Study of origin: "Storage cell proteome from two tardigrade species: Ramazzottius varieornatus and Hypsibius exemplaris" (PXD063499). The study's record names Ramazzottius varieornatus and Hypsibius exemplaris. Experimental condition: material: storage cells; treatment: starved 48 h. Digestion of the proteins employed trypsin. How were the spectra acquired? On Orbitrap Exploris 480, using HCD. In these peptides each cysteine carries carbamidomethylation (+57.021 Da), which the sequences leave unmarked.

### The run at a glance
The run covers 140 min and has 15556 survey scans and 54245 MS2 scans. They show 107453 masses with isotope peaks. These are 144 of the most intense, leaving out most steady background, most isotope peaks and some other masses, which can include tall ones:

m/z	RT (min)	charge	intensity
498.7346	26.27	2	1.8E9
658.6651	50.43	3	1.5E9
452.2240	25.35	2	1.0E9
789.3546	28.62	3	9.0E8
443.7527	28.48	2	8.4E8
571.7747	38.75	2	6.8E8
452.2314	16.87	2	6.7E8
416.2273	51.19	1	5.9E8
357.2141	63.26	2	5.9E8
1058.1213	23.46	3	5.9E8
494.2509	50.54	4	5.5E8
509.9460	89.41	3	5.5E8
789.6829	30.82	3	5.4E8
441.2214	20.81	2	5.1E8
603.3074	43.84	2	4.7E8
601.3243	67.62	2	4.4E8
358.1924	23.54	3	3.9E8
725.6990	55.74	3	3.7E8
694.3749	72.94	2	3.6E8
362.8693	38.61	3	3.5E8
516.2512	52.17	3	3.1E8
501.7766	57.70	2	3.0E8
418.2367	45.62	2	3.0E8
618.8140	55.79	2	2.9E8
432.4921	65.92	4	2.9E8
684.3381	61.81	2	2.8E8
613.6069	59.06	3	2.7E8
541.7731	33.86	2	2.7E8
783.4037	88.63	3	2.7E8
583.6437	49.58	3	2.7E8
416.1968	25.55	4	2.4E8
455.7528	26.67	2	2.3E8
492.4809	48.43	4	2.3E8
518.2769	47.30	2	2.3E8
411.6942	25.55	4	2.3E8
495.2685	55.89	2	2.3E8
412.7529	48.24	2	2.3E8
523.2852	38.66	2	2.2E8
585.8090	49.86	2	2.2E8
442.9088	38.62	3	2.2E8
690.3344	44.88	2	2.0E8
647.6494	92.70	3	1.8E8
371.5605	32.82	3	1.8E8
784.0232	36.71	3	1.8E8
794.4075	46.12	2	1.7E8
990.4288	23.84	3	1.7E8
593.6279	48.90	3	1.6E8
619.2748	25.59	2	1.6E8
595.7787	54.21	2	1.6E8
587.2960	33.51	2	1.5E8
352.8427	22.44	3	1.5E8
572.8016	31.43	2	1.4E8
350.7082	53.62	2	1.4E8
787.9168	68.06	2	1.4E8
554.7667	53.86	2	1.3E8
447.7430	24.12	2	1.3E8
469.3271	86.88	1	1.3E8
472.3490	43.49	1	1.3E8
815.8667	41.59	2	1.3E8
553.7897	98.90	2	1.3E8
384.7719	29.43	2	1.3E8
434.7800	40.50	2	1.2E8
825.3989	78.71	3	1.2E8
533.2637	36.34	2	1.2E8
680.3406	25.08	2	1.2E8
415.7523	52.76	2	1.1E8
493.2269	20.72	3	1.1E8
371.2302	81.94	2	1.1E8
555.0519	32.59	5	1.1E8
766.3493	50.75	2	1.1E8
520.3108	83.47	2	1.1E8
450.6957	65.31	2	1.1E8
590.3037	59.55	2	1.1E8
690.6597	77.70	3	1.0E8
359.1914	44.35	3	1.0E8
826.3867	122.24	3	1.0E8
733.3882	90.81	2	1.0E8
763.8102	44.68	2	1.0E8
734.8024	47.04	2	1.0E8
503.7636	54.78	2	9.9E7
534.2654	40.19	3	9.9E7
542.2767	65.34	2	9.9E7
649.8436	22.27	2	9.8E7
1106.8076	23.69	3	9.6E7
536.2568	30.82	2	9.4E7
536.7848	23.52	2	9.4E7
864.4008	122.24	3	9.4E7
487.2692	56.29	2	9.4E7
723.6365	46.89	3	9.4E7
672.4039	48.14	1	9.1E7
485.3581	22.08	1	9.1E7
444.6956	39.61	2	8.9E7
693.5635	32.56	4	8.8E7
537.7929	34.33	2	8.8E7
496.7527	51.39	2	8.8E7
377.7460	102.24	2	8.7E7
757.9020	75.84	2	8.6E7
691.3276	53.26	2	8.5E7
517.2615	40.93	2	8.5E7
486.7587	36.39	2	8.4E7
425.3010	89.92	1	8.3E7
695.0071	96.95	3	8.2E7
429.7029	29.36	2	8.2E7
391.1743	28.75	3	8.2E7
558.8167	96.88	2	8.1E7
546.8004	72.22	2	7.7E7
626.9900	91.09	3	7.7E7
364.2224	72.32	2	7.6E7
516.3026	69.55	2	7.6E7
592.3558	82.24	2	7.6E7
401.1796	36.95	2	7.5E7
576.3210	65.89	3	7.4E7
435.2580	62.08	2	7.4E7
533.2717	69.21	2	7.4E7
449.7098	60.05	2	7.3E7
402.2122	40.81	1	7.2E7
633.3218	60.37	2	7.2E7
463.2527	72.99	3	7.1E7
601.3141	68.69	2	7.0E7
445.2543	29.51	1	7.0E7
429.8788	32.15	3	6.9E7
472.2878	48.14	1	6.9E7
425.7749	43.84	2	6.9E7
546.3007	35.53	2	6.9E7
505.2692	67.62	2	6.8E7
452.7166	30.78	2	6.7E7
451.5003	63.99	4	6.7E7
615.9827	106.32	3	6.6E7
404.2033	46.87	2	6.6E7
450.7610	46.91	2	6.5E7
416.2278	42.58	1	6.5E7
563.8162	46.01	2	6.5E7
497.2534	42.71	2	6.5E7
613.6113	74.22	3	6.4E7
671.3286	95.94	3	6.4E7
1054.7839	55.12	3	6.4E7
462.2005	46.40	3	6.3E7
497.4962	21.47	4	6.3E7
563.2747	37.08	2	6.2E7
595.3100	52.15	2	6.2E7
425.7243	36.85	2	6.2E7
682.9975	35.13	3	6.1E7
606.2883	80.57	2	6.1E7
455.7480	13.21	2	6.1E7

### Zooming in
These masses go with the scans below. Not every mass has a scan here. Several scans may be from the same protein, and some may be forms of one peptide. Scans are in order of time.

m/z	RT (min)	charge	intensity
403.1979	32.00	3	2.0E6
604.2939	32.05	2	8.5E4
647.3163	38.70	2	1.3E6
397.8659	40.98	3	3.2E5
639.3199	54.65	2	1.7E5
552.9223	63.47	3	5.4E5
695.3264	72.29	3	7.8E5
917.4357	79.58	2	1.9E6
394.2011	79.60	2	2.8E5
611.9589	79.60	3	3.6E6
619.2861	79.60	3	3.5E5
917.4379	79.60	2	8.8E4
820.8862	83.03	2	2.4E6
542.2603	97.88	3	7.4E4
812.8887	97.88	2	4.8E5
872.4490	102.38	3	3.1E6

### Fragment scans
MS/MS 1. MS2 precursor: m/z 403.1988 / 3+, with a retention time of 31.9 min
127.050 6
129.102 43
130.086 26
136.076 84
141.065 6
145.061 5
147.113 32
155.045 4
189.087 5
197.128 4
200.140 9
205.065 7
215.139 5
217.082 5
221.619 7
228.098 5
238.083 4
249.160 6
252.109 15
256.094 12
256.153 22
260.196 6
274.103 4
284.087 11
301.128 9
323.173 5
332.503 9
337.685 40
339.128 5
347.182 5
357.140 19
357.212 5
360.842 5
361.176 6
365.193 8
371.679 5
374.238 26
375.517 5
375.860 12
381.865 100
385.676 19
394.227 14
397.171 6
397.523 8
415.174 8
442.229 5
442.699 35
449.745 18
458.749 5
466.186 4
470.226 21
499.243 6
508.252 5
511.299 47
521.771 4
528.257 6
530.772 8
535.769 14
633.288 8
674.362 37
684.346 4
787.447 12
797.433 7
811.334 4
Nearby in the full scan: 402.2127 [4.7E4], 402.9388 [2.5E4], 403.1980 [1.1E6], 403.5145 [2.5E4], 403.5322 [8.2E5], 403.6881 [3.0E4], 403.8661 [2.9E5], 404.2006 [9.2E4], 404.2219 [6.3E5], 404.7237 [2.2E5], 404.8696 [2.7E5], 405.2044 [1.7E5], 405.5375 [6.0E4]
Proposed peptides:
1. M(ox)GSEIYHNLK | 99%
Annotation: 127.050 (internal GS-H2O), 129.102 (y1-H2O), 130.086 (y1-NH3), 136.076 (imm Y), 141.065 (b2-CH4SO), 145.061 (internal GS), 147.113 (y1), 189.087 (internal SE-CO), 205.065 (b2), 217.082 (internal SE), 228.098 (b3-CH4SO), 252.109 (internal HN), 256.094 (internal GSE-H2O), 256.153 (y4++), 260.196 (y2), 274.103 (internal GSE), 301.128 (internal YH), 337.685 (y5++), 357.140 (b4-CH4SO), 357.212 (y3-NH3), 365.193 (internal HNL), 374.238 (y3), 381.865 (p-CH4SO+++), 394.227 (y6++), 397.523 (p-NH3+++), 415.174 (internal YHN), 449.745 (y7-H2O++), 458.749 (y7++), 466.186 (b8-NH3++), 470.226 (b5-CH4SO), 511.299 (y4), 521.771 (y9-H2O++), 528.257 (internal IYHN), 530.772 (y9++), 633.288 (b6-CH4SO), 674.362 (y5), 787.447 (y6)

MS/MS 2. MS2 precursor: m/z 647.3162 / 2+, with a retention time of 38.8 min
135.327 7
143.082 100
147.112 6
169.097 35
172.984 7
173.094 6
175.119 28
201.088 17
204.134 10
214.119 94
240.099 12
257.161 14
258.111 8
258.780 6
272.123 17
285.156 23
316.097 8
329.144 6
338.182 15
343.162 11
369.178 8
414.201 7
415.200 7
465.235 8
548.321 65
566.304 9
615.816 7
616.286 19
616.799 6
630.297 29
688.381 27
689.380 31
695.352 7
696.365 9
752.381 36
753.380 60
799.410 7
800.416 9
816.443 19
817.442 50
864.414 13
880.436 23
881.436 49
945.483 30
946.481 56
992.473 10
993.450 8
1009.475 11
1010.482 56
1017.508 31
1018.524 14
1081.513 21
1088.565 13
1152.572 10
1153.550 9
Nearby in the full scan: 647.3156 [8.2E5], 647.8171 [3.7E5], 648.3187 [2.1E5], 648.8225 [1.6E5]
Proposed peptides:
1. AAAAEQGM(ox)PLYR | 99%
Annotation: 143.082 (b2), 175.119 (y1), 214.119 (b3), 257.161 (a4), 272.123 (internal AAE), 285.156 (b4), 329.144 (internal AEQ), 338.182 (y2), 343.162 (internal AAAE), 414.201 (b5), 415.200 (internal GM(ox)PL), 548.321 (y4), 688.381 (y6-CH4SO), 695.352 (y5), 752.381 (y6), 880.436 (y7), 945.483 (y8-CH4SO), 1009.475 (y8)

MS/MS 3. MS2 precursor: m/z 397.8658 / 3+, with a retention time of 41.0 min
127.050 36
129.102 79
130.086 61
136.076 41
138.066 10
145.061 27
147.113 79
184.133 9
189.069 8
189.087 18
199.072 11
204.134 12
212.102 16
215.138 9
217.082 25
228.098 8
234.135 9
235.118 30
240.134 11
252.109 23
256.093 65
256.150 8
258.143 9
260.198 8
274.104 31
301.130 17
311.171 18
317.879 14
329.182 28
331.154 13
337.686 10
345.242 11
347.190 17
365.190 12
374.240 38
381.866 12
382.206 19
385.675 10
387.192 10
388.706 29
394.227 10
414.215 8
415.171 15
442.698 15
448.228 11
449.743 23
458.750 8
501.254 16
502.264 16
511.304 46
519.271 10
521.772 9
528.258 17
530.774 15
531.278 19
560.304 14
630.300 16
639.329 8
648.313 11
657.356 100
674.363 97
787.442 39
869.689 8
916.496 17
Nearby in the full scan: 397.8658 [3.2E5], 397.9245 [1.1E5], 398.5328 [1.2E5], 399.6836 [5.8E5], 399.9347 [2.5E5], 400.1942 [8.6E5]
Against scan 1, this peptide measures about 16.00 Da lighter. The peaks in common include that scan's y4, y4++, y5, y5++, y6, y6++, y7++ and y9++. Moved by the same mass: that scan's b2 to 189.069.
Proposed peptides:
1. MGSEIYHNLK | 99%
Annotation: 129.102 (y1-H2O), 130.086 (y1-NH3), 136.076 (imm Y), 147.113 (y1), 189.069 (b2), 256.093 (internal GSE-H2O), 256.150 (y4++), 260.198 (y2), 274.104 (internal GSE), 337.686 (y5++), 374.240 (y3), 394.227 (y6++), 414.215 (internal IYH), 415.171 (internal YHN), 449.743 (y7-H2O++), 458.750 (y7++), 502.264 (y8++), 511.304 (y4), 521.772 (y9-H2O++), 528.258 (internal IYHN), 530.774 (y9++), 531.278 (y9++ isotope), 674.363 (y5), 787.442 (y6), 916.496 (y7)

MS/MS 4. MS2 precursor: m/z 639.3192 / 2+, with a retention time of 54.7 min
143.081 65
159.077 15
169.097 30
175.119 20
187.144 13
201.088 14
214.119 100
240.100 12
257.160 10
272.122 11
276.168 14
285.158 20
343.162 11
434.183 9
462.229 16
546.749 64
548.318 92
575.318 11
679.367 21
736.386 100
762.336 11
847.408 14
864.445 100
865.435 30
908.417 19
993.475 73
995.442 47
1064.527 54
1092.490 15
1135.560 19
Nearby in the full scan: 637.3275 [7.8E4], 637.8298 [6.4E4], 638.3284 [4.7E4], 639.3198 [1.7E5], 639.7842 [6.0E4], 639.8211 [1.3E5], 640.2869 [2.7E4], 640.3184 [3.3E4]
Compared with scan 2, this peptide measures about 15.99 Da lighter. Shared peaks include that scan's b2, b3, b4, y1 and y4. Moved by the same mass: scan 2's y5 to 679.367, y6 to 736.386, y7 to 864.445, y8 to 993.475.
Proposed peptides:
1. AAAAEQGMPLYR | 99%
Annotation: 143.081 (b2), 175.119 (y1), 201.088 (internal AE), 214.119 (b3), 257.160 (a4), 285.158 (b4), 343.162 (internal AAAE), 548.318 (y4), 679.367 (y5), 736.386 (y6), 847.408 (y7-NH3), 864.445 (y7), 993.475 (y8), 1064.527 (y9), 1135.560 (y10)

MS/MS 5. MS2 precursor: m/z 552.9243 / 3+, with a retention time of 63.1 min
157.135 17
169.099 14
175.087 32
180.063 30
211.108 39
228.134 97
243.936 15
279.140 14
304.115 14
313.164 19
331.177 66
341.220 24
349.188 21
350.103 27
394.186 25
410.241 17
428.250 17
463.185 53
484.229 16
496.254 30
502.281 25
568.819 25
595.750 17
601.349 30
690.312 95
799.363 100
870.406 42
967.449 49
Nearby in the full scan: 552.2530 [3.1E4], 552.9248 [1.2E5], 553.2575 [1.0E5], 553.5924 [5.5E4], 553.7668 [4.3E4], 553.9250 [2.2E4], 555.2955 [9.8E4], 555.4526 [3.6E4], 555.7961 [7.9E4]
Proposed peptides:
1. VQISM(ox)DPASSEFW(ox)K | 75%
Annotation: 169.099 (internal PA), 211.108 (b2-NH3), 228.134 (b2), 304.115 (internal SSE), 331.177 (y2-H2O), 341.220 (b3), 349.188 (y2), 350.103 (internal SM(ox)D), 410.241 (b4-H2O), 428.250 (b4), 463.185 (internal ISM(ox)D), 484.229 (y8++), 496.254 (y3), 690.312 (b6), 799.363 (y6), 870.406 (y7), 967.449 (y8)

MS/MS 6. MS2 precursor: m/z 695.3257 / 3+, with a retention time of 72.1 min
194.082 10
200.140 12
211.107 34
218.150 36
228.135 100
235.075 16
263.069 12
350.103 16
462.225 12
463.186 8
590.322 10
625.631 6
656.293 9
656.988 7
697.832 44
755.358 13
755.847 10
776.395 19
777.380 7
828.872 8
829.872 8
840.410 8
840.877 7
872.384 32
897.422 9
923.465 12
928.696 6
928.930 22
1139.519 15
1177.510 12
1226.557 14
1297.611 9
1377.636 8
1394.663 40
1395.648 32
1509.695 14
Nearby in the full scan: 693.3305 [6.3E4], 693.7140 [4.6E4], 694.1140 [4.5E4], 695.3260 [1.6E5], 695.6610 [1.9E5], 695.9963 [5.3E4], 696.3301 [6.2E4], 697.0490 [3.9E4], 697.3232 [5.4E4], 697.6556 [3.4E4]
Proposed peptides:
1. VQISM(ox)DPASSEFWKEDAK | 99%
Annotation: 200.140 (a2), 211.107 (b2-NH3), 218.150 (y2), 228.135 (b2), 235.075 (internal SM(ox)), 263.069 (internal M(ox)D), 350.103 (internal SM(ox)D), 462.225 (y4), 463.186 (internal ISM(ox)D), 590.322 (y5), 697.832 (y12++), 755.358 (y13++), 776.395 (y6), 828.872 (y14++), 872.384 (y15++), 923.465 (y7), 928.930 (y16++), 1139.519 (y9), 1226.557 (y10), 1297.611 (y11), 1377.636 (y12-NH3), 1394.663 (y12), 1509.695 (y13)

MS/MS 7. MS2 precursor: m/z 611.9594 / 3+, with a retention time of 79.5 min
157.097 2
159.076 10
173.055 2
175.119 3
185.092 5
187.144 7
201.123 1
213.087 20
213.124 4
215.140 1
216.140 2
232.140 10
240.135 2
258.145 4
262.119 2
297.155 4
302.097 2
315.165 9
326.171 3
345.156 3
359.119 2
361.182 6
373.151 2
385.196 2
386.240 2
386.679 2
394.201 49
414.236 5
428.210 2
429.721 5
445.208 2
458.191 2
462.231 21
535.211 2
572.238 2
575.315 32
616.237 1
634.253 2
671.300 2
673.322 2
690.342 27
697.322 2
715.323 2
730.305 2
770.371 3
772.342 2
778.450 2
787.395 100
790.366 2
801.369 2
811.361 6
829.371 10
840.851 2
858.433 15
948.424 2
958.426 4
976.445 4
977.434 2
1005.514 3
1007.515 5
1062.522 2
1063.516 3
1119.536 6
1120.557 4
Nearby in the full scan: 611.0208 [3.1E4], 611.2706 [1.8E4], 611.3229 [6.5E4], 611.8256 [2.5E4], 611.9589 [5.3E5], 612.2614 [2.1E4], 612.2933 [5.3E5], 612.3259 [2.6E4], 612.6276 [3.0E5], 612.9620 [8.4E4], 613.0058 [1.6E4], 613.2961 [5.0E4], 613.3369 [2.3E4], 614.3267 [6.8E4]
Proposed peptides:
1. SAVGVGDEGGFAPDITEGR | 99%
Annotation: 157.097 (internal VG), 159.076 (b2), 173.055 (internal GD), 175.119 (y1), 185.092 (internal PD-CO), 187.144 (internal IT-CO), 213.087 (internal PD), 215.140 (internal IT), 232.140 (y2), 240.135 (b3-H2O), 258.145 (b3), 262.119 (internal GGF), 297.155 (b4-H2O), 302.097 (internal GDE), 315.165 (b4), 326.171 (internal PDI), 359.119 (internal GDEG), 361.182 (y3), 385.196 (y7-H2O++), 386.240 (a5), 394.201 (y7++), 414.236 (b5), 429.721 (y8++), 445.208 (y4-NH3), 462.231 (y4), 575.315 (y5), 673.322 (y6-NH3), 690.342 (y6), 697.322 (b8-H2O), 715.323 (b8), 770.371 (y7-NH3), 772.342 (b9), 787.395 (y7), 801.369 (a10), 811.361 (b10-H2O), 829.371 (b10), 858.433 (y8), 958.426 (b11-H2O), 976.445 (b11), 1062.522 (y10), 1119.536 (y11)

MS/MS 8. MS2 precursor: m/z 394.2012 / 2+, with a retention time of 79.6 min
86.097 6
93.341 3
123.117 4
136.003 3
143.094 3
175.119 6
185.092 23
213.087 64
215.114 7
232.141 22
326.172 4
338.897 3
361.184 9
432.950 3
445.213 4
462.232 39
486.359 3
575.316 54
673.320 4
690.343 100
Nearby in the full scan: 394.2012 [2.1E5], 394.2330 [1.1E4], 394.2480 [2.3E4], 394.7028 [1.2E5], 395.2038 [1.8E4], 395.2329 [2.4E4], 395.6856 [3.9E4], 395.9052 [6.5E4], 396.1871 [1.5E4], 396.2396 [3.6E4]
Against scan 7, the neutral mass is about 1046.47 Da lighter. The two peak together, so the shorter may have broken off the longer in the ion source. The peaks in common include that scan's y1, y2, y3, y4, y5 and y6.
Proposed peptides:
1. PDITEGR | 99%
Annotation: 86.097 (imm L/I), 175.119 (y1), 185.092 (a2), 213.087 (b2), 215.114 (y2-NH3), 232.141 (y2), 326.172 (b3), 361.184 (y3), 462.232 (y4), 575.316 (y5), 673.320 (y6-NH3), 690.343 (y6)

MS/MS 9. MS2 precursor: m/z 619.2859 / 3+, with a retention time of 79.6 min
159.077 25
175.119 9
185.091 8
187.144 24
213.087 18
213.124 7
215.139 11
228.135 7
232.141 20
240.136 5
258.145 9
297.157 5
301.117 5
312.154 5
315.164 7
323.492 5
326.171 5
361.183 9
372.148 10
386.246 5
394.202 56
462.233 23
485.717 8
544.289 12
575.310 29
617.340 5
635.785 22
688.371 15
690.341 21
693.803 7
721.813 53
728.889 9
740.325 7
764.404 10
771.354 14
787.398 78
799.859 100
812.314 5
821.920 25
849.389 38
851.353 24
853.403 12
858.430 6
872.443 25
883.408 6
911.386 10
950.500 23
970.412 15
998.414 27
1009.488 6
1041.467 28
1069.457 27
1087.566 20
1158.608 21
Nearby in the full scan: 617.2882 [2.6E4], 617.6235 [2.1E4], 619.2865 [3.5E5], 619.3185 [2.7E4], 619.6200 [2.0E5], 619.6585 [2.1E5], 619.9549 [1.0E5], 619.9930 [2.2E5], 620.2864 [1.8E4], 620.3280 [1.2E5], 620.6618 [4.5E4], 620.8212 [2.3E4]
Compared with scan 7, this peptide measures about 21.98 Da heavier. The peaks in common include scan 7's y2, y3, y4, y5, y6, y7, y7++ and y8. Moved by the same mass: scan 7's b10 to 851.353, b11 to 998.414.
Proposed peptides:
1. SAVGVGDEGGFAPDITEGR, carrying a sodium ion in place of a proton (+21.982 Da) at an undetermined site | 90%
Annotation: 159.077 (b2), 175.119 (y1), 185.091 (internal PD-CO), 187.144 (internal IT-CO), 213.087 (internal PD), 215.139 (internal IT), 228.135 (internal AVG), 232.141 (y2), 240.136 (b3-H2O), 258.145 (b3), 297.157 (b4-H2O), 315.164 (b4), 326.171 (internal PDI), 361.183 (y3), 394.202 (y7++), 462.233 (y4), 575.310 (y5), 635.785 (y12++), 690.341 (y6), 721.813 (y14++), 771.354 (y15++), 787.398 (y7), 799.859 (y16++), 849.389 (y17++), 851.353 (b10), 858.430 (y8), 998.414 (b11), 1041.467 (a12), 1069.457 (b12)

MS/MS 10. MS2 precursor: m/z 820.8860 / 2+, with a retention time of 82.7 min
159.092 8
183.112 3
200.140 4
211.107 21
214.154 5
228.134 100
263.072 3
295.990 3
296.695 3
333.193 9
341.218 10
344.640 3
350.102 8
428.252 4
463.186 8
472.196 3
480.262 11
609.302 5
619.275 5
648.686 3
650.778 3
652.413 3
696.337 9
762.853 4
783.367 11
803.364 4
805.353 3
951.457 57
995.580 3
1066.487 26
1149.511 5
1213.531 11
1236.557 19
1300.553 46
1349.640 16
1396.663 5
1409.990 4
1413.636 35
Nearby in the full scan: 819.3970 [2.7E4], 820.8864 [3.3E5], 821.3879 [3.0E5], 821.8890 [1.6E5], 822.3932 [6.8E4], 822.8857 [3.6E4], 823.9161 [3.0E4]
Relative to scan 6, this peptide measures about 443.20 Da lighter. Recurring here: scan 6's b2. Shifted by that mass: scan 6's y6 to 333.193 (y2 here), y7 to 480.262 (y3 here), y9 to 696.337 (y5 here), y10 to 783.367 (y6 here), y12 to 951.457 (y8 here).
Proposed peptides:
1. VQISM(ox)DPASSEFWK | 99%
Annotation: 159.092 (imm W), 200.140 (a2), 211.107 (b2-NH3), 228.134 (b2), 263.072 (internal M(ox)D), 333.193 (y2), 341.218 (b3), 350.102 (internal SM(ox)D), 428.252 (b4), 463.186 (internal ISM(ox)D), 480.262 (y3), 609.302 (y4), 619.275 (internal PASSEF), 650.778 (y11++), 696.337 (y5), 783.367 (y6), 951.457 (y8), 1066.487 (y9), 1213.531 (y10), 1236.557 (y11-CH4SO), 1300.553 (y11), 1349.640 (y12-CH4SO), 1413.636 (y12)

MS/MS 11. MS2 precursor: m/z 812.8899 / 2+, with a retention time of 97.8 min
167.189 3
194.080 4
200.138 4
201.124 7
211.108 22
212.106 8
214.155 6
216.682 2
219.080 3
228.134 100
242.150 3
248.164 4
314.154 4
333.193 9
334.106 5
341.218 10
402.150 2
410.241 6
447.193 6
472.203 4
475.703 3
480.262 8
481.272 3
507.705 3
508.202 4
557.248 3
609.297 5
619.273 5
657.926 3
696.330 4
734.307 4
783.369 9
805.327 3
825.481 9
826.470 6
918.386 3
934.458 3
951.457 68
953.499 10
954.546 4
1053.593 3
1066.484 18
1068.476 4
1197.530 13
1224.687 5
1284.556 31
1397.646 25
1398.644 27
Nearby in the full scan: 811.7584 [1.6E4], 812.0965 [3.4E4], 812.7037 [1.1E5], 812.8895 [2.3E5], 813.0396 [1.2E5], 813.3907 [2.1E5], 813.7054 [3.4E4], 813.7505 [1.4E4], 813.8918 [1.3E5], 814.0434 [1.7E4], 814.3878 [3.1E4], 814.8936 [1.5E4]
Relative to scan 10, the neutral mass is about 15.99 Da lighter. Recurring here: that scan's b3, y2, y3, y4, y5, y6, y8 and y9. Shifted by that mass: scan 10's y10 to 1197.530, y11 to 1284.556, y12 to 1397.646.
Proposed peptides:
1. VQISMDPASSEFWK | 99%
Annotation: 200.138 (a2), 201.124 (internal IS), 211.108 (b2-NH3), 214.155 (internal QI-CO), 219.080 (internal SM), 228.134 (b2), 242.150 (internal QI), 333.193 (y2), 334.106 (internal SMD), 341.218 (b3), 410.241 (b4-H2O), 447.193 (internal ISMD), 472.203 (internal PASSE), 480.262 (y3), 609.297 (y4), 619.273 (internal PASSEF), 696.330 (y5), 783.369 (y6), 951.457 (y8), 1066.484 (y9), 1197.530 (y10), 1284.556 (y11), 1397.646 (y12), 1398.644 (y12 isotope)

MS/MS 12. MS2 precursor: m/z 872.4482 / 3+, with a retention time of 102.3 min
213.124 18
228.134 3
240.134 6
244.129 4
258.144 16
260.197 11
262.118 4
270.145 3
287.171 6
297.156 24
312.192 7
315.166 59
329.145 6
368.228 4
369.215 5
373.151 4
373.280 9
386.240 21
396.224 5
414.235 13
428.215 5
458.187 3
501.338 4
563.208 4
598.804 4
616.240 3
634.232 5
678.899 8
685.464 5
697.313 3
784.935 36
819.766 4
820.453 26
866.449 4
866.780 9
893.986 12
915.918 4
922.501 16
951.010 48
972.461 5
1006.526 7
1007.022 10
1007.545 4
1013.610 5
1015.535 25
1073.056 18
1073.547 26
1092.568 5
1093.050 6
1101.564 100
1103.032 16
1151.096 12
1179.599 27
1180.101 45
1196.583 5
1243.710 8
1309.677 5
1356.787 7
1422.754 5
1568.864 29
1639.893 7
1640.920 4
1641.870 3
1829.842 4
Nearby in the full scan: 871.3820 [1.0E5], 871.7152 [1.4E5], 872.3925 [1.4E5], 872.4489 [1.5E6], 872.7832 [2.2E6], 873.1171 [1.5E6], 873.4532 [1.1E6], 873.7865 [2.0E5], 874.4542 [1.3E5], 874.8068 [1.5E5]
Compared with scan 7, the neutral mass is about 781.47 Da heavier. Recurring here: that scan's b3, b4 and b5. Shifted by that mass, divided by the ion's charge: that scan's y2 to 1013.610 (y9 here), y4 to 1243.710 (y11 here), y5 to 1356.787 (y12 here), y7 to 1568.864 (y14 here), y7++ to 784.935 (y14++ here).
Proposed peptides:
1. SAVGVGDEGGFAPDITEGRDALQLIK | 99%
Annotation: 228.134 (internal AVG), 240.134 (b3-H2O), 258.144 (b3), 260.197 (y2), 262.118 (internal GGF), 287.171 (a4), 297.156 (b4-H2O), 315.166 (b4), 329.145 (internal GVGD), 373.280 (y3), 386.240 (a5), 396.224 (b5-H2O), 414.235 (b5), 428.215 (internal DALQ), 501.338 (y4), 678.899 (y12++), 685.464 (y6), 697.313 (b8-H2O), 784.935 (y14++), 820.453 (y15++), 866.449 (p-H2O+++), 866.780 (p-NH3+++), 893.986 (y16++), 922.501 (y17++), 951.010 (y18++), 1006.526 (y19-H2O++), 1007.022 (y19-NH3++), 1013.610 (y9), 1015.535 (y19++), 1073.056 (y20++), 1093.050 (y21-NH3++), 1101.564 (y21++), 1151.096 (y22++), 1179.599 (y23++), 1180.101 (y23++ isotope), 1243.710 (y11), 1356.787 (y12), 1568.864 (y14), 1639.893 (y15)

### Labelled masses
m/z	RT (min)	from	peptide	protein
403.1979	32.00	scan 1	M(ox)GSEIYHNLK	Enolase (A0A1D1WAD3)
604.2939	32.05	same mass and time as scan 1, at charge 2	M(ox)GSEIYHNLK	Enolase (A0A1D1WAD3)
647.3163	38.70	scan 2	AAAAEQGM(ox)PLYR	Enolase (A0A1D1WAD3)
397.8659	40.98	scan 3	MGSEIYHNLK	Enolase (A0A1D1WAD3)
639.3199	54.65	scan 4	AAAAEQGMPLYR	Enolase (A0A1D1WAD3)
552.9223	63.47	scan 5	VQISM(ox)DPASSEFW(ox)K (uncertain)	Enolase (A0A1D1WAD3), if the peptide is right
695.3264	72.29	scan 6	VQISM(ox)DPASSEFWKEDAK	Enolase (A0A1D1WAD3)
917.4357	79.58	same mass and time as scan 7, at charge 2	SAVGVGDEGGFAPDITEGR	Enolase (A0A1D1WAD3)
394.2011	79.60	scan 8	PDITEGR	Enolase (A0A1D1WAD3)
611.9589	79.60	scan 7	SAVGVGDEGGFAPDITEGR	Enolase (A0A1D1WAD3)
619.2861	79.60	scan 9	SAVGVGDEGGFAPDITEGR plus a sodium ion in place of a proton (+21.982 Da), site not determined	Enolase (A0A1D1WAD3)
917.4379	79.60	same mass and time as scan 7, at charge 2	SAVGVGDEGGFAPDITEGR	Enolase (A0A1D1WAD3)
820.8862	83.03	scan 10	VQISM(ox)DPASSEFWK	Enolase (A0A1D1WAD3)
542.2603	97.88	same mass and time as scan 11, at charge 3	VQISMDPASSEFWK	Enolase (A0A1D1WAD3)
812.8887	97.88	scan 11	VQISMDPASSEFWK	Enolase (A0A1D1WAD3)
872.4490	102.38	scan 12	SAVGVGDEGGFAPDITEGRDALQLIK	Enolase (A0A1D1WAD3)

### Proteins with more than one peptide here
- Scans 1, 2, 3, 4, 6, 7, 8, 9, 10, 11 and 12: 7 peptides of Enolase (RvY_19000-1, A0A1D1WAD3). These scans cover residues 121-132, 184-193, 203-228 and 240-257 of its 435 residues. Scan 5 may belong here too.